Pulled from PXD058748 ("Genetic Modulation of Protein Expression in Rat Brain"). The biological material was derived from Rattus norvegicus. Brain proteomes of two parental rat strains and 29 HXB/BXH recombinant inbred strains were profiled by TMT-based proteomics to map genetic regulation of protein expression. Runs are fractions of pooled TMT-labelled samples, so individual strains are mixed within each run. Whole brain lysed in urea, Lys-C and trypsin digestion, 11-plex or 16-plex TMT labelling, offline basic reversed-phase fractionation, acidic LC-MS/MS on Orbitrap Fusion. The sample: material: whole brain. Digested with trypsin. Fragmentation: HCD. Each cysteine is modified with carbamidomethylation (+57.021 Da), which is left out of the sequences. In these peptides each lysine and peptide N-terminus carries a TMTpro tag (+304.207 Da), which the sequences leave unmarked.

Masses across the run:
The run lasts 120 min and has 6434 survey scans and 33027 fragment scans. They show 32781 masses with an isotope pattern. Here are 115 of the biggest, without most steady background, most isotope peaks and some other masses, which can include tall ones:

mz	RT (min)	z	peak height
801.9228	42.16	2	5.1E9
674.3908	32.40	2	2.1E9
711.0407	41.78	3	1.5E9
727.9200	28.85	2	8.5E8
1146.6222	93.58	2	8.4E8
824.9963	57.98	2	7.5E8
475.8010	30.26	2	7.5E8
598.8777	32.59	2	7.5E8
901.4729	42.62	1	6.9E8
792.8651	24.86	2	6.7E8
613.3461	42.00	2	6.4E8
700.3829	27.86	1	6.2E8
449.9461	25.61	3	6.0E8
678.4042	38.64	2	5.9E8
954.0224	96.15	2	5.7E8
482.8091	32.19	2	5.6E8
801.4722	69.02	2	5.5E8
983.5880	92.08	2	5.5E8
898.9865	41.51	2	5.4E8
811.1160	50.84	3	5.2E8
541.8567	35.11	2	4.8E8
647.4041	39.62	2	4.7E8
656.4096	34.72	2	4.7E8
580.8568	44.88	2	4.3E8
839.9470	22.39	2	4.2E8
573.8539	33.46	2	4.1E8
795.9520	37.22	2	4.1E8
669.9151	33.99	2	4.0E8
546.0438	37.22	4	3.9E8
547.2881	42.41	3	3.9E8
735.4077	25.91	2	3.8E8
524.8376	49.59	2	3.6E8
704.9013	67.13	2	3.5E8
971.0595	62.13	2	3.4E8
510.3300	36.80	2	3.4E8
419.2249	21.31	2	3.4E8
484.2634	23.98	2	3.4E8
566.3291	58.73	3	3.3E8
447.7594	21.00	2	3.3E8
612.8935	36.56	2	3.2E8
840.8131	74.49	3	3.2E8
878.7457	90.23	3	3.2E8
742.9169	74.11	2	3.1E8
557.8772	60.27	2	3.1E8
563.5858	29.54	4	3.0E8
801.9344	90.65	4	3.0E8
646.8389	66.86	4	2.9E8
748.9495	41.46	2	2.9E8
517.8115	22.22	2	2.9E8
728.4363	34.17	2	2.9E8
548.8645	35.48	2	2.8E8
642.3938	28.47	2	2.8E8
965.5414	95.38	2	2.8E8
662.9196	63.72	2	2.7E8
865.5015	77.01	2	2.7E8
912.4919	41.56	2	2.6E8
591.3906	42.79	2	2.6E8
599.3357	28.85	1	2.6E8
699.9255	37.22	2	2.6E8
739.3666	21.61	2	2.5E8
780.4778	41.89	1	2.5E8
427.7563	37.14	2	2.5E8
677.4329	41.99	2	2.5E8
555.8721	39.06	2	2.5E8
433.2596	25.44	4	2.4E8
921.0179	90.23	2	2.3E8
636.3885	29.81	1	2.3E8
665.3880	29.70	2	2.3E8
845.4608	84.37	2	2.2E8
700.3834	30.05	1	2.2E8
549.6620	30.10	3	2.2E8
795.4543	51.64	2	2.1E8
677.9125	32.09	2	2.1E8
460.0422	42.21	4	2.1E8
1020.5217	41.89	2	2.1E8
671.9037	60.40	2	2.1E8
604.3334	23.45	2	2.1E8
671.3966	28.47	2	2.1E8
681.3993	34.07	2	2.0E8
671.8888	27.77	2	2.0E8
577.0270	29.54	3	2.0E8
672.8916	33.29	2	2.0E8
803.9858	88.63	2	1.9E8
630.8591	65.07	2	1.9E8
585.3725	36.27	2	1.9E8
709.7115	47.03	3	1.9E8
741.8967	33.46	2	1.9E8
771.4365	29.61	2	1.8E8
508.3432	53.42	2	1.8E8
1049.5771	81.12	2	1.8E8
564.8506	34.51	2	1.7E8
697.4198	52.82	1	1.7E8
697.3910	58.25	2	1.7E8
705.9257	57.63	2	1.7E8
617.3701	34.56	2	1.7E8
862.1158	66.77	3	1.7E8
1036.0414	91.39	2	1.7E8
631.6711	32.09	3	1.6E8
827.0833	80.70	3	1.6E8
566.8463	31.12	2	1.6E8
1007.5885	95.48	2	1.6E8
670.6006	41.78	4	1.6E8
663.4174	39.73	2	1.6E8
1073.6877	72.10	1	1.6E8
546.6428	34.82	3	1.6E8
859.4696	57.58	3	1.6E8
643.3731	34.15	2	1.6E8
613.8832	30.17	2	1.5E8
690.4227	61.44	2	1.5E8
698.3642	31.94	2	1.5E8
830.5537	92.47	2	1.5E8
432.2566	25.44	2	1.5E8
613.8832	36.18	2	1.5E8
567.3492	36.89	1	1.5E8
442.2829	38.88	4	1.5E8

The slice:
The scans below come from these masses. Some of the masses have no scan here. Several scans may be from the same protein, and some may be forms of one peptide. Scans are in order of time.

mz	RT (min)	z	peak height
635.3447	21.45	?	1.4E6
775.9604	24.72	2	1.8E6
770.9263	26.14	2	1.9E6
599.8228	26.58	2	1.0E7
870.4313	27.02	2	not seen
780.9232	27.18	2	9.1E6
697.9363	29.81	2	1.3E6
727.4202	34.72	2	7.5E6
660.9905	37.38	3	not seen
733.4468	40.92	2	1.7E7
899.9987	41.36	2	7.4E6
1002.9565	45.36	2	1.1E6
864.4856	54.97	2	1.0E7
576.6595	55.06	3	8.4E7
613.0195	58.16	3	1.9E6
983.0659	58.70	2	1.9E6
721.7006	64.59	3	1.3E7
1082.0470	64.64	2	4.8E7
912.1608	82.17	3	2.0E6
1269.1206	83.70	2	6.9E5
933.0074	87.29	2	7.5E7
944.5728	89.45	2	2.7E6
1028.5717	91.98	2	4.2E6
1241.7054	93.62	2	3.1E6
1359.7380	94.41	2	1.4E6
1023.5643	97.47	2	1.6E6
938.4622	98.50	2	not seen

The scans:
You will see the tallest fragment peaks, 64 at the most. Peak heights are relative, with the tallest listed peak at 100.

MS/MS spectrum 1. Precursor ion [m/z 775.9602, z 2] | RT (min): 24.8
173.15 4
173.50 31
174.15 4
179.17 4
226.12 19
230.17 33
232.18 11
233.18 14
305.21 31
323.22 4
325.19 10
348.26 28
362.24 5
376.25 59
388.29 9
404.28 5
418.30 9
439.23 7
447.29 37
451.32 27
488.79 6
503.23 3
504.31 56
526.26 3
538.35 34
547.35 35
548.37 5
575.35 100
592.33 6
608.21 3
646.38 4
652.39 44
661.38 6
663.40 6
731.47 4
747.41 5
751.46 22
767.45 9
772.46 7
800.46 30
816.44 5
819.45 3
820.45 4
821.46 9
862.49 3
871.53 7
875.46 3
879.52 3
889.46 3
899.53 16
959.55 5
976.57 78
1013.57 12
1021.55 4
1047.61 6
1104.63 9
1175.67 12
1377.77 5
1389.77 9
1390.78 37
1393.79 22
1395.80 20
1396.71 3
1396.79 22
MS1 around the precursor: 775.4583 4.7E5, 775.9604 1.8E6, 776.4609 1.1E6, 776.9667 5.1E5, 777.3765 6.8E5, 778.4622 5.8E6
Putative peptide: AAGAPQVNSK
Conf.: almost certain, 99%
Alternative assignments: nothing close
Peak assignments: internal-PQ at 226.12; tag ion at 305.21; internal-PQV at 325.19; a1+ at 348.26; b1+ at 376.25; internal-PQVN at 439.23; b2+ at 447.29; y1+ at 451.32; y6++ at 488.79; b3+ at 504.31; internal-PQVNS at 526.26; y2+ at 538.35; a4+ at 547.35; b4+ at 575.35; y3+ at 652.39; y4+ at 751.46; p-NH3++ at 767.45; a6+ at 772.46; b6+ at 800.46; y5-NH3+ at 862.49; a7+ at 871.53; y5+ at 879.52; b7+ at 899.53; y6-NH3+ at 959.55; y6+ at 976.57; b8+ at 1013.57; y7+ at 1047.61; y8+ at 1104.63; y9+ at 1175.67

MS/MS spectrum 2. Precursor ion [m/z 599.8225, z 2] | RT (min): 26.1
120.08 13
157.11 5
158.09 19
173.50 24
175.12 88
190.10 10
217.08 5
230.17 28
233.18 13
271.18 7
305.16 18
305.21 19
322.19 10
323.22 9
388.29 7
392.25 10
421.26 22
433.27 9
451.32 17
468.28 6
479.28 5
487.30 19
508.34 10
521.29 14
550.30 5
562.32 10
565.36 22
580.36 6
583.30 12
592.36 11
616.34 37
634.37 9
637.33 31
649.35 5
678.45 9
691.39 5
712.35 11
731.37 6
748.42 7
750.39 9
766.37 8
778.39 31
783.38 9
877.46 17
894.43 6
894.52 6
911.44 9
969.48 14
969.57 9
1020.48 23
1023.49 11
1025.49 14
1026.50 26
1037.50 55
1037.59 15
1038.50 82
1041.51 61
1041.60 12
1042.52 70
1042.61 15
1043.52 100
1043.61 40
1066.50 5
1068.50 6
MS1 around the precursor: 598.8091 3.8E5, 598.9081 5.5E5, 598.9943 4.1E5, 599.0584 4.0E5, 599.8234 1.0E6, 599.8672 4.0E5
Putative peptide: YDEAQLR
Conf.: almost certain, 99%
Alternative assignments: nothing close
Peak assignments: y1-H2O+ at 157.11; y1-NH3+ at 158.09; y1+ at 175.12; y2-NH3+ at 271.18; tag ion at 305.21; b1+ at 468.28; y4+ at 487.30; b2+ at 583.30; y5+ at 616.34; b3+ at 712.35; y6+ at 731.37; b4+ at 783.38; b5+ at 911.44

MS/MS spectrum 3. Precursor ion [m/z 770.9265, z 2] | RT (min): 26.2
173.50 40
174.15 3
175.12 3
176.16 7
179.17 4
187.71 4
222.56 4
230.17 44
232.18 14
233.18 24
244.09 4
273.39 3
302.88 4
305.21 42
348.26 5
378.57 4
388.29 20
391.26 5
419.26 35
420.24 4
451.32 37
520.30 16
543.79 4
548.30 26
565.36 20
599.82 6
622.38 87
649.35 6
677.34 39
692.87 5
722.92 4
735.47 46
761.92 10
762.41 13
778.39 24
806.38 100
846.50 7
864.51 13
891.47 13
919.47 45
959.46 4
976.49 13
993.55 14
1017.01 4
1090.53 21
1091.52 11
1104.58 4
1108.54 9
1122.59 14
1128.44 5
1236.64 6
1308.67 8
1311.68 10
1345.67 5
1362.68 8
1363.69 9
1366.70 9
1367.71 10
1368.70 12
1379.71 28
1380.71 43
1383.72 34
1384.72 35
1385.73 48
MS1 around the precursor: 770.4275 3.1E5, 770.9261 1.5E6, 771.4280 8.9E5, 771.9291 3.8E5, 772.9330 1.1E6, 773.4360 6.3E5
Putative peptide: NEEEIGNK
Conf.: almost certain, 99%
Alternative assignments: nothing close
Peak assignments: tag ion at 305.21; a1+ at 391.26; b1+ at 419.26; y1+ at 451.32; a2+ at 520.30; b2+ at 548.30; y2+ at 565.36; y3+ at 622.38; a3+ at 649.35; b3+ at 677.34; y4+ at 735.47; p-H2O++ at 761.92; p-NH3++ at 762.41; a4+ at 778.39; b4+ at 806.38; y5-H2O+ at 846.50; y5+ at 864.51; a5+ at 891.47; b5+ at 919.47; b6-NH3+ at 959.46; b6+ at 976.49; y6+ at 993.55; b7+ at 1090.53; y7-H2O+ at 1104.58; y7+ at 1122.59

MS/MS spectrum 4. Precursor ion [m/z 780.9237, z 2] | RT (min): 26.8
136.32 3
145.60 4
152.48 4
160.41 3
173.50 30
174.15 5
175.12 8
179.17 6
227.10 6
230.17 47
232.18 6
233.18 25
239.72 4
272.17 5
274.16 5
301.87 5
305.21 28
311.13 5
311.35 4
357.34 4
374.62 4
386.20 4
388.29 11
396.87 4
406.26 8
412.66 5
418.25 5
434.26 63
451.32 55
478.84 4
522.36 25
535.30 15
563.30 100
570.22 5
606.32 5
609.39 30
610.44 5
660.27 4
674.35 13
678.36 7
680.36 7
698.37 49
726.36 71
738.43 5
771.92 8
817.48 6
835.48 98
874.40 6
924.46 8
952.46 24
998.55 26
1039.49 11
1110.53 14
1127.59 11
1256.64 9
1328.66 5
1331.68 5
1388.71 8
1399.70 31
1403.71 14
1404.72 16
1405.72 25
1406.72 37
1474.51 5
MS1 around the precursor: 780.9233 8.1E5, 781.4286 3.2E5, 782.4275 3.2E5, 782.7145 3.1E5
Putative peptide: EELM[+15.9949]EASK
Conf.: about even, 45%
Alternative assignments: EELM[+15.9949]ESAK, less likely, 10%; none of these, about even, 45%
Peak assignments (first sequence): tag ion at 305.21; a1+ at 406.26; b1+ at 434.26; y1+ at 451.32; a2+ at 535.30; b2+ at 563.30; y3+ at 609.39; y4+ at 738.43; p-H2O++ at 771.92; a5+ at 924.46; b5+ at 952.46; y6+ at 998.55; b7+ at 1110.53; y7+ at 1127.59

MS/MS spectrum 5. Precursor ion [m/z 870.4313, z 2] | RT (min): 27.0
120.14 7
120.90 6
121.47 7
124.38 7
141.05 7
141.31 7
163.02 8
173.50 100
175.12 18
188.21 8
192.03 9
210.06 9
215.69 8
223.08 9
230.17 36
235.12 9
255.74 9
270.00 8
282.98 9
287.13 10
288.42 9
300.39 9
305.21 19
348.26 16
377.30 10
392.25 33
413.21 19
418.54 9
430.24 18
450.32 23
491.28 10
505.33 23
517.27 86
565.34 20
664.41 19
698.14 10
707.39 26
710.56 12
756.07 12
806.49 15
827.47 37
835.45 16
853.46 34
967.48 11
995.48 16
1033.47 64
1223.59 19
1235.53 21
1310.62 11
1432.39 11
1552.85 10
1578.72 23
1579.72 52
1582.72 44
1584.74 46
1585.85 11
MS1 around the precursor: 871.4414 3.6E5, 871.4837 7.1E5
Putative peptide: SISDQCVESPTGR
Conf.: almost certain, 99%
Alternative assignments: nothing close
Peak assignments: y1+ at 175.12; tag ion at 305.21; b1+ at 392.25; y4-NH3+ at 413.21; y4+ at 430.24; b2+ at 505.33; y5+ at 517.27; b4+ at 707.39; b5+ at 835.45; a6+ at 967.48; b6+ at 995.48; y9+ at 1033.47; b8+ at 1223.59; y11+ at 1235.53; b9+ at 1310.62

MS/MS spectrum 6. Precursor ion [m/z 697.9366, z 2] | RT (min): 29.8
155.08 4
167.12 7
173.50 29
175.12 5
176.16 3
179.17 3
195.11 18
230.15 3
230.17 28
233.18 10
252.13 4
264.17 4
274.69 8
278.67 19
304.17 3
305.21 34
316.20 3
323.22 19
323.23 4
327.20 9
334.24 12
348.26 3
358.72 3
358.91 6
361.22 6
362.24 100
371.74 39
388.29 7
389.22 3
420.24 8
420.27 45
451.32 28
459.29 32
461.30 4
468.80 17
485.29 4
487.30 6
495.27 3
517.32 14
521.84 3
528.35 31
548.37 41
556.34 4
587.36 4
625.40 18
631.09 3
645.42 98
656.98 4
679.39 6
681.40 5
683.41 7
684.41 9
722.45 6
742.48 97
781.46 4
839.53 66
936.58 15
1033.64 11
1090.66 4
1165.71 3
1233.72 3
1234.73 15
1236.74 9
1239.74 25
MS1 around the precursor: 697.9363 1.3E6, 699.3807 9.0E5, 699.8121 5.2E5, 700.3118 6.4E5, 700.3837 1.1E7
Putative peptide: GPPPPPPK
Conf.: almost certain, 99%
Alternative assignments: nothing close
Peak assignments: internal-PP-CO at 167.12; internal-PP at 195.11; tag ion at 305.21; a1+ at 334.24; b1+ at 362.24; y4++ at 371.74; internal-PPPP at 389.22; y5++ at 420.27; y1+ at 451.32; b2+ at 459.29; y6++ at 468.80; y7++ at 517.32; a3+ at 528.35; y2+ at 548.37; b3+ at 556.34; y3+ at 645.42; y4+ at 742.48; y5+ at 839.53; y6+ at 936.58; y7+ at 1033.64

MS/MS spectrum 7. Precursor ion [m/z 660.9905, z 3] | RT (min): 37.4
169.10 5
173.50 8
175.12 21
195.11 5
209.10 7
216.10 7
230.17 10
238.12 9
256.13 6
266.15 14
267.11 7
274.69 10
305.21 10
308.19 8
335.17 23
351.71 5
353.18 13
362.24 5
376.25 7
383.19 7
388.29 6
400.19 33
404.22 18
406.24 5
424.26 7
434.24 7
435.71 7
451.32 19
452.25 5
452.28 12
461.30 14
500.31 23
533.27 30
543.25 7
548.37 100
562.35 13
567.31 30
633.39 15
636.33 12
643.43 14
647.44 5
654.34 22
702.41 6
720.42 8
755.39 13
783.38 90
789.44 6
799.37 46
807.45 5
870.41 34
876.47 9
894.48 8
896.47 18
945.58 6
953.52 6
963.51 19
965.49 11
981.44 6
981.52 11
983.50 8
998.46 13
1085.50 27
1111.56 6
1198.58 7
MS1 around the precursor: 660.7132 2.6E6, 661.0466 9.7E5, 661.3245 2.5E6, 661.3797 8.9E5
Putative peptide: FDSELSQAHEETQR
Conf.: almost certain, 99%
Alternative assignments: nothing close
Peak assignments: y1+ at 175.12; internal-AH at 209.10; internal-SQ at 216.10; internal-HE at 267.11; tag ion at 305.21; y6++ at 400.19; y3+ at 404.22; y7++ at 435.71; b1+ at 452.28; y4+ at 533.27; y9++ at 543.25; b2+ at 567.31; b3-H2O+ at 636.33; b3+ at 654.34; a4+ at 755.39; b4+ at 783.38; y6+ at 799.37; y7+ at 870.41; b5+ at 896.47; b6-H2O+ at 965.49; y8-NH3+ at 981.44; b6+ at 983.50; y8+ at 998.46; y9+ at 1085.50; b7+ at 1111.56; y10+ at 1198.58

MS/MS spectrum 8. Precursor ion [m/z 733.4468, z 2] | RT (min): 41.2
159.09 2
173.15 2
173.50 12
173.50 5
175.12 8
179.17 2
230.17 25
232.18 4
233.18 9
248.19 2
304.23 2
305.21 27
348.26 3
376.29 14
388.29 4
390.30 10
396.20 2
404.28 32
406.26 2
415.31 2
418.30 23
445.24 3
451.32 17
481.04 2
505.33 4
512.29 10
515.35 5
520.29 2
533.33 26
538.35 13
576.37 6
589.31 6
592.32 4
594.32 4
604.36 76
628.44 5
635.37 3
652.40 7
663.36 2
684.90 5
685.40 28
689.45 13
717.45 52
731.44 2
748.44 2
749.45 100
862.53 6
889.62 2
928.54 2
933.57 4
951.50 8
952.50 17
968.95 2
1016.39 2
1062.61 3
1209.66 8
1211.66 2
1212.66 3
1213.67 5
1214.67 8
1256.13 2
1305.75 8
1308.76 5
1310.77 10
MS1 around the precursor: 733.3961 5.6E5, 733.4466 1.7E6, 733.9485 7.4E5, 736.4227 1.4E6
Putative peptide: VEAIPNSK
Conf.: almost certain, 99%
Alternative assignments: nothing close
Peak assignments: tag ion at 305.21; a1+ at 376.29; b1+ at 404.28; y1+ at 451.32; a2+ at 505.33; b2+ at 533.33; y2+ at 538.35; a3+ at 576.37; b3+ at 604.36; y3-NH3+ at 635.37; y3+ at 652.40; a4+ at 689.45; b4+ at 717.45; y4-H2O+ at 731.44; y4+ at 749.45; y5+ at 862.53; b6+ at 928.54; y6+ at 933.57; y7+ at 1062.61

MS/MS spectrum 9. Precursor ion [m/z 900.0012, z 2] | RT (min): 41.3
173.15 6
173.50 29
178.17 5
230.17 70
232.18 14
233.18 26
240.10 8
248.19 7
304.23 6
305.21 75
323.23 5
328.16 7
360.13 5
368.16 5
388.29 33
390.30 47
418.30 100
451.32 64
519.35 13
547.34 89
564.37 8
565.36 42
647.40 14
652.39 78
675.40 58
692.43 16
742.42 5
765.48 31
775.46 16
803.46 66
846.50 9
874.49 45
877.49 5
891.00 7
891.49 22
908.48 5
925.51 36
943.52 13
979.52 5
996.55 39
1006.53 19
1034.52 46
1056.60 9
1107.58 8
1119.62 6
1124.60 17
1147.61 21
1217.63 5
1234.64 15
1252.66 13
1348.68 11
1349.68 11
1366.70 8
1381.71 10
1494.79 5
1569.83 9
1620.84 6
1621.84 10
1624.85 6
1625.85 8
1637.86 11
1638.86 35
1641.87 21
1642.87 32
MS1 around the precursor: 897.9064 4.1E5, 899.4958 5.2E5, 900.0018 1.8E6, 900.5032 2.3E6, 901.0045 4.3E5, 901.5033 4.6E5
Putative peptide: LEQQACLSNK
Conf.: almost certain, 99%
Alternative assignments: nothing close
Peak assignments: tag ion at 305.21; internal-QQA at 328.16; internal-QAC at 360.13; a1+ at 390.30; b1+ at 418.30; y1+ at 451.32; a2+ at 519.35; b2+ at 547.34; y2+ at 565.36; a3+ at 647.40; y3+ at 652.39; b3+ at 675.40; y4+ at 765.48; a4+ at 775.46; b4+ at 803.46; a5+ at 846.50; b5+ at 874.49; p-H2O++ at 891.00; p-NH3++ at 891.49; y5-NH3+ at 908.48; y5+ at 925.51; y6-NH3+ at 979.52; y6+ at 996.55; a6+ at 1006.53; b6+ at 1034.52; y7-NH3+ at 1107.58; a7+ at 1119.62; y7+ at 1124.60; b7+ at 1147.61; b8+ at 1234.64; y8+ at 1252.66; b9+ at 1348.68; b9+ iso1 at 1349.68; y9+ at 1381.71

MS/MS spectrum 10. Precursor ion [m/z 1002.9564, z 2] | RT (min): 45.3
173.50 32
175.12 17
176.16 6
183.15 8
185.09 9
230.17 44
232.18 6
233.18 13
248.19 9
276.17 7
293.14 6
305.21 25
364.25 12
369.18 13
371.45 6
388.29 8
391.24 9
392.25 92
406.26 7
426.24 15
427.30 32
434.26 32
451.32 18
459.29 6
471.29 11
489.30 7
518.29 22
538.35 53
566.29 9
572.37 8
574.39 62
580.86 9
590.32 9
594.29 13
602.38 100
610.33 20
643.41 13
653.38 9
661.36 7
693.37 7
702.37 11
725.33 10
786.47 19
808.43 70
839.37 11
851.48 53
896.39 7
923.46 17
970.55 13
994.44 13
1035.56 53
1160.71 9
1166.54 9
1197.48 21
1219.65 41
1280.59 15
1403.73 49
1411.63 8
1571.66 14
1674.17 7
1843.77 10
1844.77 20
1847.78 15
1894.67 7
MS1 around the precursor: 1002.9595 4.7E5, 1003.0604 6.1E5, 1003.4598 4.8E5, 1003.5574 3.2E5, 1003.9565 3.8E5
Putative peptide: ECMNGGEDFASQVTR
Conf.: almost certain, 99%
Alternative assignments: nothing close
Peak assignments: y1+ at 175.12; y2+ at 276.17; tag ion at 305.21; a1+ at 406.26; b1+ at 434.26; a2+ at 566.29; y5+ at 590.32; b2+ at 594.29; y6+ at 661.36; b3+ at 725.33; y7+ at 808.43; b4+ at 839.37; b5+ at 896.39; y8+ at 923.46; p-NH3++ at 994.44; y11+ at 1166.54; b8+ at 1197.48; y12+ at 1280.59; y13+ at 1411.63; y14+ at 1571.66

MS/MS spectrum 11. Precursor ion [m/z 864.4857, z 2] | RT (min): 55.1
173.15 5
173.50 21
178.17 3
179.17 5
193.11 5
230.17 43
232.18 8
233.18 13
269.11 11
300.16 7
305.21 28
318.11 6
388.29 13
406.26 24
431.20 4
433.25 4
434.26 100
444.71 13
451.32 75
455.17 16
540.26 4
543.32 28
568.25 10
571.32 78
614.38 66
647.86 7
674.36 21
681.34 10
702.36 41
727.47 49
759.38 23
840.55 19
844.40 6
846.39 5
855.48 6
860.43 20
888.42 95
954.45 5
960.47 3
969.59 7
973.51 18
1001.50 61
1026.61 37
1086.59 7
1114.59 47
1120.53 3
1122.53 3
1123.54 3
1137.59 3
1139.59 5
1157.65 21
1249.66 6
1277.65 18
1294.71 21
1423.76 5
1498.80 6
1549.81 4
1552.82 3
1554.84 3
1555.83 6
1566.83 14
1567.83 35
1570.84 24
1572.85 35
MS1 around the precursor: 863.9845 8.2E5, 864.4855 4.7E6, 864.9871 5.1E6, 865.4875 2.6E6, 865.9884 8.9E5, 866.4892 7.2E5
Putative peptide: EHMGEILYK
Conf.: almost certain, 99%
Alternative assignments: nothing close
Peak assignments: internal-HM at 269.11; internal-GEI at 300.16; tag ion at 305.21; internal-MGE at 318.11; a1+ at 406.26; internal-MGEI at 431.20; b1+ at 434.26; b5++ at 444.71; y1+ at 451.32; internal-HMGE at 455.17; a2+ at 543.32; b2+ at 571.32; y2+ at 614.38; y8++ at 647.86; a3+ at 674.36; b3+ at 702.36; y3+ at 727.47; b4+ at 759.38; y4+ at 840.55; p-H2O++ at 855.48; a5+ at 860.43; b5+ at 888.42; y5+ at 969.59; a6+ at 973.51; b6+ at 1001.50; y6+ at 1026.61; a7+ at 1086.59; b7+ at 1114.59; y7+ at 1157.65; a8+ at 1249.66; b8+ at 1277.65; y8+ at 1294.71

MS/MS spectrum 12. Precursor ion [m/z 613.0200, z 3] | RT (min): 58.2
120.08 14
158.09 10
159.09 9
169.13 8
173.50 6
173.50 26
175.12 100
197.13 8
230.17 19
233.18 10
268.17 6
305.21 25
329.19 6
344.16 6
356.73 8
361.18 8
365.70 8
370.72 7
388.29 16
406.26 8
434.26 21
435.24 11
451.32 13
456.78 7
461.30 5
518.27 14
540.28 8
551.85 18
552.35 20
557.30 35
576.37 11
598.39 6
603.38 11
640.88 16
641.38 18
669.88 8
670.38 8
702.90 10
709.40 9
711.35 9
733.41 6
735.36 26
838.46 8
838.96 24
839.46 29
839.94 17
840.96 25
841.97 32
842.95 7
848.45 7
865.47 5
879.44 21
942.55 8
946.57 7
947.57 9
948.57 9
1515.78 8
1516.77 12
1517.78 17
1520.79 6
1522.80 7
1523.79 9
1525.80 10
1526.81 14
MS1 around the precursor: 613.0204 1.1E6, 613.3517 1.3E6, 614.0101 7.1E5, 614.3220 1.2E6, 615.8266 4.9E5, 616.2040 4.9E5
Putative peptide: EWDLKPVADR
Conf.: almost certain, 99%
Alternative assignments: nothing close
Peak assignments: y1-NH3+ at 158.09; W immonium at 159.09; y1+ at 175.12; internal-PVA at 268.17; tag ion at 305.21; y3-NH3+ at 344.16; y3+ at 361.18; a1+ at 406.26; b1+ at 434.26; y5-NH3+ at 540.28; y7++ at 551.85; y7++ iso1 at 552.35; y5+ at 557.30; b5++ at 640.88; b5++ iso1 at 641.38; b3+ at 735.36; b4+ at 848.45

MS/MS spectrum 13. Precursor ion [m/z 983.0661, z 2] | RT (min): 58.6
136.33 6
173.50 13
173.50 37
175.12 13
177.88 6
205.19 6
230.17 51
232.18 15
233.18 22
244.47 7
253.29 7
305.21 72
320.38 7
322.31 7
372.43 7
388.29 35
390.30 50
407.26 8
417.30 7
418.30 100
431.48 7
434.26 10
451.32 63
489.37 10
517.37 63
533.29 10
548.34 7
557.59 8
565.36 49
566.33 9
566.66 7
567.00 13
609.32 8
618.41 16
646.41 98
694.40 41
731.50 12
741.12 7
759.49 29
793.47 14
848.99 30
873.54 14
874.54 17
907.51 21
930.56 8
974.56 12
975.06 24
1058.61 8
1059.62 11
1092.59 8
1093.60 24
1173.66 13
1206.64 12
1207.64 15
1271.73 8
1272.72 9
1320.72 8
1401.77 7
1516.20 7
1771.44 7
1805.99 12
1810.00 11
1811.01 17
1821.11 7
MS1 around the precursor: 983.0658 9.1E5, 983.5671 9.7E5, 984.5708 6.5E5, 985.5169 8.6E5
Putative peptide: LVEINGQNVENK
Conf.: almost certain, 99%
Alternative assignments: nothing close
Peak assignments: tag ion at 305.21; a1+ at 390.30; b1+ at 418.30; y1+ at 451.32; a2+ at 489.37; b2+ at 517.37; y2-NH3+ at 548.34; y2+ at 565.36; a3+ at 618.41; b3+ at 646.41; y3+ at 694.40; a4+ at 731.50; b4+ at 759.49; y4+ at 793.47; b5+ at 873.54; y5+ at 907.51; b6+ at 930.56; p-NH3++ at 974.56; p-NH3++ iso1 at 975.06; b7+ at 1058.61; b7+ iso1 at 1059.62; y7+ at 1092.59; y8+ at 1206.64; y8+ iso1 at 1207.64; b9+ at 1271.73; b9+ iso1 at 1272.72

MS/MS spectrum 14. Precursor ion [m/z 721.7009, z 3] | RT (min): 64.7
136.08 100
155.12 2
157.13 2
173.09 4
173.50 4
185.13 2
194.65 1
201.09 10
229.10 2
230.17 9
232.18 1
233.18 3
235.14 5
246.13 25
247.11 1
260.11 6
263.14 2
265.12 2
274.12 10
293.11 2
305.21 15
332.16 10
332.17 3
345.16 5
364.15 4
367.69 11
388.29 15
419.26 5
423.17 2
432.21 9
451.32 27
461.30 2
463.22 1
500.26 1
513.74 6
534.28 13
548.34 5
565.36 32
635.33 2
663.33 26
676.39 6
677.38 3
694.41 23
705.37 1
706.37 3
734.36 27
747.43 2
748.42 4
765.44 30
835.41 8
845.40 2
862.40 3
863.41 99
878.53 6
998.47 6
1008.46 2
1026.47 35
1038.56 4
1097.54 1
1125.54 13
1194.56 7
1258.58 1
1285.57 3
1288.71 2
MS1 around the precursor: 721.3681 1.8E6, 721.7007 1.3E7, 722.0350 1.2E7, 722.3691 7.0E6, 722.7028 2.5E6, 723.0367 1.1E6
Putative peptide: NDEAEYVCIAENK
Conf.: almost certain, 99%
Alternative assignments: nothing close
Peak assignments: Y immonium at 136.08; internal-IA-CO at 157.13; internal-EA-CO at 173.09; internal-IA at 185.13; internal-EA at 201.09; internal-YV-CO at 235.14; internal-CI-CO at 246.13; internal-VC at 260.11; internal-YV at 263.14; internal-EY-CO at 265.12; internal-CI at 274.12; internal-EY at 293.11; tag ion at 305.21; internal-CIA at 345.16; internal-AEY at 364.15; b1+ at 419.26; internal-YVC at 423.17; y1+ at 451.32; internal-AEYV at 463.22; b2+ at 534.28; y2-NH3+ at 548.34; y2+ at 565.36; a3+ at 635.33; b3+ at 663.33; y3-H2O+ at 676.39; y3-NH3+ at 677.38; y3+ at 694.41; y9-H2O++ at 706.37; b4+ at 734.36; y4-H2O+ at 747.43; y4-NH3+ at 748.42; y4+ at 765.44; a5+ at 835.41; b5-H2O+ at 845.40; b5+ at 863.41; y5+ at 878.53; a6+ at 998.47; b6-H2O+ at 1008.46; b6+ at 1026.47; y6+ at 1038.56; a7+ at 1097.54; b7+ at 1125.54; b8+ at 1285.57

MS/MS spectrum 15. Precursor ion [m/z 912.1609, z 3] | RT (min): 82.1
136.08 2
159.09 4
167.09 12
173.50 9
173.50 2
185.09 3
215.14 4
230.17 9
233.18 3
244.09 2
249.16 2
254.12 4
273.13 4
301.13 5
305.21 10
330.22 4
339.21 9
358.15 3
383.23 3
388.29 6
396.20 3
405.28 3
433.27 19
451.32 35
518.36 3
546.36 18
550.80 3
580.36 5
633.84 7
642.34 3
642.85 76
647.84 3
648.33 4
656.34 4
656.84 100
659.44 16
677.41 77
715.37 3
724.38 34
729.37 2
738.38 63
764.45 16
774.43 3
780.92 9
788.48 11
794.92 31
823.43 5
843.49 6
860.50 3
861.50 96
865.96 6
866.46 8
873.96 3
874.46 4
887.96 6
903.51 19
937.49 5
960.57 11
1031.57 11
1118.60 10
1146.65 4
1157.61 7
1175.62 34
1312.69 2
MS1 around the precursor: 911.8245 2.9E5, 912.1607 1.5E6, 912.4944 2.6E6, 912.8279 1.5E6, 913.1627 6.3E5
Putative peptide: QIIEDQSGHYIWVPSPEK
Conf.: almost certain, 99%
Alternative assignments: nothing close
Peak assignments: Y immonium at 136.08; W immonium at 159.09; internal-PS at 185.09; internal-DQ at 244.09; internal-HY-CO at 273.13; internal-HY at 301.13; tag ion at 305.21; y3++ at 339.21; internal-GHY at 358.15; a1+ at 405.28; b1+ at 433.27; y1+ at 451.32; a2+ at 518.36; b2+ at 546.36; y2+ at 580.36; b9-H2O++ at 647.84; b9-NH3++ at 648.33; b9++ at 656.84; b3+ at 659.44; y3+ at 677.41; b10-H2O++ at 729.37; b10++ at 738.38; y4+ at 764.45; b4+ at 788.48; b11++ at 794.92; y5-H2O+ at 843.49; y5+ at 861.50; b12++ at 887.96; b5+ at 903.51; b13++ at 937.49; y6+ at 960.57; b6+ at 1031.57; b7+ at 1118.60; y7+ at 1146.65; b8-H2O+ at 1157.61; b8+ at 1175.62; b9+ at 1312.69

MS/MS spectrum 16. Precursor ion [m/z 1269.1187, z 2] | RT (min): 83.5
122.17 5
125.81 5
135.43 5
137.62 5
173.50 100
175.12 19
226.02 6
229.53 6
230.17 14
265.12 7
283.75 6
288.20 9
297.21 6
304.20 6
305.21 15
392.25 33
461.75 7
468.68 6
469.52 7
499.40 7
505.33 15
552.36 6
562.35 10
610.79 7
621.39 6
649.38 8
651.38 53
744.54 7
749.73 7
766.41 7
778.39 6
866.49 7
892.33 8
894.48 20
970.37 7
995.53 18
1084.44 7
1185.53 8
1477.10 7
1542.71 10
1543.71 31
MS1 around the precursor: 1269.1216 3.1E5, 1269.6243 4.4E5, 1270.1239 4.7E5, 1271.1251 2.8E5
Putative peptide: SIGSSGTTPPYCCVDLYSLR
Conf.: almost certain, 99%
Alternative assignments: nothing close
Peak assignments: y1+ at 175.12; y2+ at 288.20; tag ion at 305.21; b1+ at 392.25; b2+ at 505.33; b3+ at 562.35; a4+ at 621.39; b4+ at 649.38; y5+ at 651.38; y6+ at 766.41; a7+ at 866.49; b7+ at 894.48; b8+ at 995.53; y9+ at 1185.53; y12+ at 1542.71

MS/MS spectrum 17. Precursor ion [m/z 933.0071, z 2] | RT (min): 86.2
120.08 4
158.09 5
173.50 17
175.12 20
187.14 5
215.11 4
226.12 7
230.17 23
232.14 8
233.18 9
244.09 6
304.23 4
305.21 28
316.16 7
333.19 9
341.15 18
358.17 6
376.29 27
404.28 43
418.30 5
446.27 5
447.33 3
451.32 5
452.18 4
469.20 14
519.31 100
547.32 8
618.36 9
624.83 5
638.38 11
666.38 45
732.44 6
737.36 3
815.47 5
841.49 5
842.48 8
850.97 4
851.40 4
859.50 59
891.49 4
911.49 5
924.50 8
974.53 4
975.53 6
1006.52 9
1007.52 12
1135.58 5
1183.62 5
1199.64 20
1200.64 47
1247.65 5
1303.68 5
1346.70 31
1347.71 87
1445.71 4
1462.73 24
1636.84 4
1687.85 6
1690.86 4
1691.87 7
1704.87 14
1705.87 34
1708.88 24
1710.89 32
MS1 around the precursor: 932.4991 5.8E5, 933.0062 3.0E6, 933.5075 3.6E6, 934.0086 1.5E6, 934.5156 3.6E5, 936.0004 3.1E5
Putative peptide: VDFPQDQLATLTGR
Conf.: almost certain, 99%
Alternative assignments: nothing close
Peak assignments: F immonium at 120.08; y1-NH3+ at 158.09; y1+ at 175.12; y2-NH3+ at 215.11; internal-PQ at 226.12; y2+ at 232.14; internal-QD at 244.09; tag ion at 305.21; y3-NH3+ at 316.16; y3+ at 333.19; internal-PQD at 341.15; a1+ at 376.29; b1+ at 404.28; y4+ at 446.27; internal-PQDQ at 469.20; b2+ at 519.31; y5+ at 547.32; y6+ at 618.36; a3+ at 638.38; b3+ at 666.38; y8-H2O+ at 841.49; y8-NH3+ at 842.48; y8+ at 859.50; b5+ at 891.49; y9+ at 974.53; b6+ at 1006.52; y11+ at 1199.64; b8+ at 1247.65; y12+ at 1346.70

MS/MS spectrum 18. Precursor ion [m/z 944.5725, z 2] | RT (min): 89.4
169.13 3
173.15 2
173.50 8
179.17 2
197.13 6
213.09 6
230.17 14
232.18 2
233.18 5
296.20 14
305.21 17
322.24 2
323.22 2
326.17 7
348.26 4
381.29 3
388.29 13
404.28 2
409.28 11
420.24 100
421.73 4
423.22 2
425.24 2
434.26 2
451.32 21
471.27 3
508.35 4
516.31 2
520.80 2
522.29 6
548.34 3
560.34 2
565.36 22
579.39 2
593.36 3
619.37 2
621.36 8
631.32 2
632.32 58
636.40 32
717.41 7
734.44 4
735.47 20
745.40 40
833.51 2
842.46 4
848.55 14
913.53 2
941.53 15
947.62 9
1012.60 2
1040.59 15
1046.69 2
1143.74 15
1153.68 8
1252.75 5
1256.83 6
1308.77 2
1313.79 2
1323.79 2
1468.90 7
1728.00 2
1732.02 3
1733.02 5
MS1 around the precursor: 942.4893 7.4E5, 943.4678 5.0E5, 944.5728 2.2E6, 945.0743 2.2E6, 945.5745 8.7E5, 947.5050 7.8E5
Putative peptide: DPDLPVVIVANK
Conf.: almost certain, 99%
Alternative assignments: nothing close
Peak assignments: internal-PV-CO at 169.13; internal-PV at 197.13; internal-PD at 213.09; internal-PVV at 296.20; tag ion at 305.21; internal-PDL at 326.17; internal-LPVV at 409.28; b1+ at 420.24; internal-PDLP at 423.22; internal-DLPV at 425.24; y1+ at 451.32; internal-PVVIV at 508.35; internal-PDLPV at 522.29; y2-NH3+ at 548.34; y2+ at 565.36; internal-PVVIVA at 579.39; y3-NH3+ at 619.37; internal-PDLPVV at 621.36; b3+ at 632.32; y3+ at 636.40; a4+ at 717.41; y4+ at 735.47; b4+ at 745.40; b5+ at 842.46; y5+ at 848.55; a6+ at 913.53; b6+ at 941.53; y6+ at 947.62; a7+ at 1012.60; b7+ at 1040.59; y7+ at 1046.69; y8+ at 1143.74; b8+ at 1153.68; b9+ at 1252.75; y9+ at 1256.83; b10+ at 1323.79; y11+ at 1468.90

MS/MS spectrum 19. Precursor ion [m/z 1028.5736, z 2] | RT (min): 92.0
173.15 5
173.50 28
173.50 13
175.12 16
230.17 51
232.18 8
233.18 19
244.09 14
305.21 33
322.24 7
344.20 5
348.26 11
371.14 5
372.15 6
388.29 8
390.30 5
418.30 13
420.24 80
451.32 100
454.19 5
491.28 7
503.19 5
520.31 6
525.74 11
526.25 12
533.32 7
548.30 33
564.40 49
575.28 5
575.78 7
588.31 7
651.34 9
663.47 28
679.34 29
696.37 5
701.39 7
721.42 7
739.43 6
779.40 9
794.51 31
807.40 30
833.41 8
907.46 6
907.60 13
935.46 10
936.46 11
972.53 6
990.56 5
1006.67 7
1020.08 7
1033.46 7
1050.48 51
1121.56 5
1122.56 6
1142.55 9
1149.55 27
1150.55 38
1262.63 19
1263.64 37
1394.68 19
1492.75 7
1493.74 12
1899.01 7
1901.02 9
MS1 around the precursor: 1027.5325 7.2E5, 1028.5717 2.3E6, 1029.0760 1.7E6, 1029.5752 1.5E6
Putative peptide: DQMQQDVIMVLK
Conf.: almost certain, 99%
Alternative assignments: nothing close
Peak assignments: internal-QD at 244.09; tag ion at 305.21; internal-VIM at 344.20; internal-QQD at 372.15; b1+ at 420.24; y1+ at 451.32; internal-MQQD at 503.19; a2+ at 520.31; b2+ at 548.30; y2+ at 564.40; a3+ at 651.34; y3+ at 663.47; b3+ at 679.34; a4+ at 779.40; y4+ at 794.51; b4+ at 807.40; a5+ at 907.46; y5+ at 907.60; b5+ at 935.46; b5+ iso1 at 936.46; y6+ at 1006.67; b6-NH3+ at 1033.46; b6+ at 1050.48; a7+ at 1121.56; a7+ iso1 at 1122.56; b7+ at 1149.55; b7+ iso1 at 1150.55; b8+ at 1262.63; b10+ at 1492.75

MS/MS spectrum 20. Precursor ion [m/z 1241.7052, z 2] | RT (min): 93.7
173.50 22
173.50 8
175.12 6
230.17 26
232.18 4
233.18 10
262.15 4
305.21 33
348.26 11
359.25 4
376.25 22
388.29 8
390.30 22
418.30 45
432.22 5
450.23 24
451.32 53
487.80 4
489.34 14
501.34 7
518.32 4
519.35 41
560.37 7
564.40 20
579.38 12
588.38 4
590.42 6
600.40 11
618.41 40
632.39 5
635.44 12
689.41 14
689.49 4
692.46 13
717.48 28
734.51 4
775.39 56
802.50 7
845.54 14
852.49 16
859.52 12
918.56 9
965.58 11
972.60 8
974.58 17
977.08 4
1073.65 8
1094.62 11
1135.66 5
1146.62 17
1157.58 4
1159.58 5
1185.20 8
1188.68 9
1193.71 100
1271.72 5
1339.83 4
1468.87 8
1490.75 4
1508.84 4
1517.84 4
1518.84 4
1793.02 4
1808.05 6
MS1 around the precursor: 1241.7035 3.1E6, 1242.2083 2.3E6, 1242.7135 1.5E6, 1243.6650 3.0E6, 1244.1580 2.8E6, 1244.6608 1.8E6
Putative peptide: ITVVQEVDTVEICGALK
Conf.: almost certain, 99%
Alternative assignments: nothing close
Peak assignments: tag ion at 305.21; a1+ at 390.30; b1+ at 418.30; y1+ at 451.32; b2-H2O+ at 501.34; b2+ at 519.35; y2+ at 564.40; a3+ at 590.42; b3-H2O+ at 600.40; b3+ at 618.41; y3+ at 635.44; a4+ at 689.49; y4+ at 692.46; b4+ at 717.48; b5+ at 845.54; y5+ at 852.49; y6+ at 965.58; b6+ at 974.58; b7+ at 1073.65; y7+ at 1094.62; b8+ at 1188.68; b9-H2O+ at 1271.72; y11+ at 1508.84; b11+ at 1517.84; b11+ iso1 at 1518.84

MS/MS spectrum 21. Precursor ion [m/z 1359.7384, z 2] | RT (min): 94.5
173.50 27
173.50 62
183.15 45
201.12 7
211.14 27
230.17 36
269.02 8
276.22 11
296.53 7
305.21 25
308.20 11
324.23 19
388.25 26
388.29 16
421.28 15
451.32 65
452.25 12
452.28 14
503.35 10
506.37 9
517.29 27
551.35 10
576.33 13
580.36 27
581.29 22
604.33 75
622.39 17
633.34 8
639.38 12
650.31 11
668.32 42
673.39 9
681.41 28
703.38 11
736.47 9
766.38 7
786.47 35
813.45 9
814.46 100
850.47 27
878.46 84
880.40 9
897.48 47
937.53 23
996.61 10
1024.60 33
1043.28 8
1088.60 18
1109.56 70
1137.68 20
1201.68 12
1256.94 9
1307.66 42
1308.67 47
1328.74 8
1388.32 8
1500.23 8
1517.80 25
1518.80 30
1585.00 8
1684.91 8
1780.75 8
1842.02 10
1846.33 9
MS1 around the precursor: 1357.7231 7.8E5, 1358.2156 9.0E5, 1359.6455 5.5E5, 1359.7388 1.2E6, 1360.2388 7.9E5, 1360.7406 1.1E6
Putative peptide: M[+15.9949]ESPIPILPLPTPDSETEK
Conf.: almost certain, 99%
Alternative assignments: nothing close
Peak assignments: tag ion at 305.21; internal-PIP at 308.20; internal-IPI at 324.23; internal-PIPI at 421.28; y1+ at 451.32; b1+ at 452.25; b2-CH4SO+ at 517.29; y2+ at 580.36; b2+ at 581.29; b3-CH4SO+ at 604.33; b3-H2O+ at 650.31; b3+ at 668.32; y3+ at 681.41; b5-CH4SO+ at 814.46; a5+ at 850.47; b5+ at 878.46; y5+ at 897.48; b7-CH4SO+ at 1024.60; b7+ at 1088.60; y7+ at 1109.56; b8-CH4SO+ at 1137.68; b8+ at 1201.68; y9+ at 1307.66; y9+ iso1 at 1308.67; y11+ at 1517.80; y11+ iso1 at 1518.80

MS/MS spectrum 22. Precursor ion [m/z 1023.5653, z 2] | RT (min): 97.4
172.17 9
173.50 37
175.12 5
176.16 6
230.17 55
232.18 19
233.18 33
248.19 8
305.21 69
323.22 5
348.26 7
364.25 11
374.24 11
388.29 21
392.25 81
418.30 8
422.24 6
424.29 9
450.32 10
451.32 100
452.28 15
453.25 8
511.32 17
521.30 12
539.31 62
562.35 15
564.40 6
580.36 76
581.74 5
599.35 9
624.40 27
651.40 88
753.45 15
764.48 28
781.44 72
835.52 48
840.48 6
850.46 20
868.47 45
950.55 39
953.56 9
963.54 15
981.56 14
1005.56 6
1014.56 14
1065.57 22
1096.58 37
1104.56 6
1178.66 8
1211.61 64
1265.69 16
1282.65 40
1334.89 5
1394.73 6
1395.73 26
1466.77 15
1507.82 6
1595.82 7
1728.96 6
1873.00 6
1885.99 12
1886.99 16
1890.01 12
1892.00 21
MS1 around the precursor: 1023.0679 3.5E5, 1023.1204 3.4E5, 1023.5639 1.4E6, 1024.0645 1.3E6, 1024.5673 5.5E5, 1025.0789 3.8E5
Putative peptide: SFLESIDDALAEK
Conf.: almost certain, 99%
Alternative assignments: nothing close
Peak assignments: tag ion at 305.21; a1+ at 364.25; b1+ at 392.25; y1+ at 451.32; a2+ at 511.32; b2-H2O+ at 521.30; b2+ at 539.31; y2-H2O+ at 562.35; y2+ at 580.36; a3+ at 624.40; y3+ at 651.40; a4+ at 753.45; y4+ at 764.48; b4+ at 781.44; y5+ at 835.52; a5+ at 840.48; b5-H2O+ at 850.46; b5+ at 868.47; y6+ at 950.55; a6+ at 953.56; b6-H2O+ at 963.54; b6+ at 981.56; p-H2O++ at 1014.56; y7+ at 1065.57; b7+ at 1096.58; y8+ at 1178.66; b8+ at 1211.61; y9+ at 1265.69; b9+ at 1282.65; y10+ at 1394.73; b10+ at 1395.73; b11+ at 1466.77; y11+ at 1507.82; b12+ at 1595.82

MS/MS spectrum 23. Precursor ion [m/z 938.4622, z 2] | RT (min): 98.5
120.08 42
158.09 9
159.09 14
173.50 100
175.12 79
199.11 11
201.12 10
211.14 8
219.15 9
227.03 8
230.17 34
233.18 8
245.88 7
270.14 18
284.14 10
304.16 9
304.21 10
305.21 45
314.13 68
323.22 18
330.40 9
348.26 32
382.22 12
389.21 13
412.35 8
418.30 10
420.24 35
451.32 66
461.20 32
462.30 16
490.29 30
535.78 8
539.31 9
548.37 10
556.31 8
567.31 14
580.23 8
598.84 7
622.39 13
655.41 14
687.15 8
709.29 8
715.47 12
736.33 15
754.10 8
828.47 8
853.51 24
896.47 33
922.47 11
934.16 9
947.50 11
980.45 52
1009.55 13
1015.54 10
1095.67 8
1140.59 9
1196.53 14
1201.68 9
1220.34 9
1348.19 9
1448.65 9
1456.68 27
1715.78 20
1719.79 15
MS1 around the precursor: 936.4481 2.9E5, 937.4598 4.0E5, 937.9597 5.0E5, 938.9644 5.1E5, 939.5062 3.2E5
Putative peptide: DFLTDLMMSEVDR
Conf.: almost certain, 99%
Alternative assignments: nothing close
Peak assignments: F immonium at 120.08; y1-NH3+ at 158.09; y1+ at 175.12; tag ion at 305.21; y3+ at 389.21; b1+ at 420.24; internal-TDLM at 461.20; a2+ at 539.31; b2+ at 567.31; y6+ at 736.33; b5+ at 896.47; y8+ at 980.45; b6+ at 1009.55; b7+ at 1140.59; y10+ at 1196.53; y12+ at 1456.68

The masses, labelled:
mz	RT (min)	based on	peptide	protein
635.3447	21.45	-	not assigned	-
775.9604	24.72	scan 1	AAGAPQVNSK	Ppp1r9b
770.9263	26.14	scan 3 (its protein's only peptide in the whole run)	NEEEIGNK	Rufy2 (rests on one peptide)
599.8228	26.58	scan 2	YDEAQLR	Vwf
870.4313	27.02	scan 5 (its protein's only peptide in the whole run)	SISDQCVESPTGR	Smpd4 (rests on one peptide)
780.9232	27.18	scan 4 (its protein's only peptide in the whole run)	EELM[+15.9949]EASK (only a guess)	Cobll1, if the peptide is right (rests on one peptide)
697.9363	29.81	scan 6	GPPPPPPK	Caskin1
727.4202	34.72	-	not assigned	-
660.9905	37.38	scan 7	FDSELSQAHEETQR	Myo18a
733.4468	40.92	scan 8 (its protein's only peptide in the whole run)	VEAIPNSK	Slc1a4 (rests on one peptide)
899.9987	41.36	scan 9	LEQQACLSNK	Spock2
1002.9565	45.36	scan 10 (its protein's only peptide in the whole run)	ECMNGGEDFASQVTR	Astn1 (rests on one peptide)
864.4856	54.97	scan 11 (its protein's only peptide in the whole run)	EHMGEILYK	Atp6v1a (rests on one peptide)
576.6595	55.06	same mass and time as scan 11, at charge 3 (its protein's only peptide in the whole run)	EHMGEILYK	Atp6v1a (rests on one peptide)
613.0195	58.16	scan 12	EWDLKPVADR	Aldh4a1
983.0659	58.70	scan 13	LVEINGQNVENK	Myo18a
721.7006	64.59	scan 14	NDEAEYVCIAENK	Ncam1
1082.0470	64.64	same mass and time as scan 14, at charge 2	NDEAEYVCIAENK	Ncam1
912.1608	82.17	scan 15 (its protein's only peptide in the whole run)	QIIEDQSGHYIWVPSPEK	Dlg3 (rests on one peptide)
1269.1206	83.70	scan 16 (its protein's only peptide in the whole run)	SIGSSGTTPPYCCVDLYSLR	Bcas3 (rests on one peptide)
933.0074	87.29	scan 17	VDFPQDQLATLTGR	Mdh2
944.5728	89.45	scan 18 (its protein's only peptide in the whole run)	DPDLPVVIVANK	Arl10 (rests on one peptide)
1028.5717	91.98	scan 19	DQMQQDVIMVLK	Nbea
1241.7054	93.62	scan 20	ITVVQEVDTVEICGALK	Gpd1
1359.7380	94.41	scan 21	M[+15.9949]ESPIPILPLPTPDSETEK	Septin5
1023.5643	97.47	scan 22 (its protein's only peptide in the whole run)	SFLESIDDALAEK	Tab1 (rests on one peptide)
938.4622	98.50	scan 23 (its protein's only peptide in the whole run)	DFLTDLMMSEVDR	Dab2ip (rests on one peptide)

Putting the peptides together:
- Scans 7 and 13: 2 peptides of Unconventional myosin-XVIIIa (Myo18a, D3ZFD0). These scans cover residues 276-287 and 1453-1466 of its 2044 residues.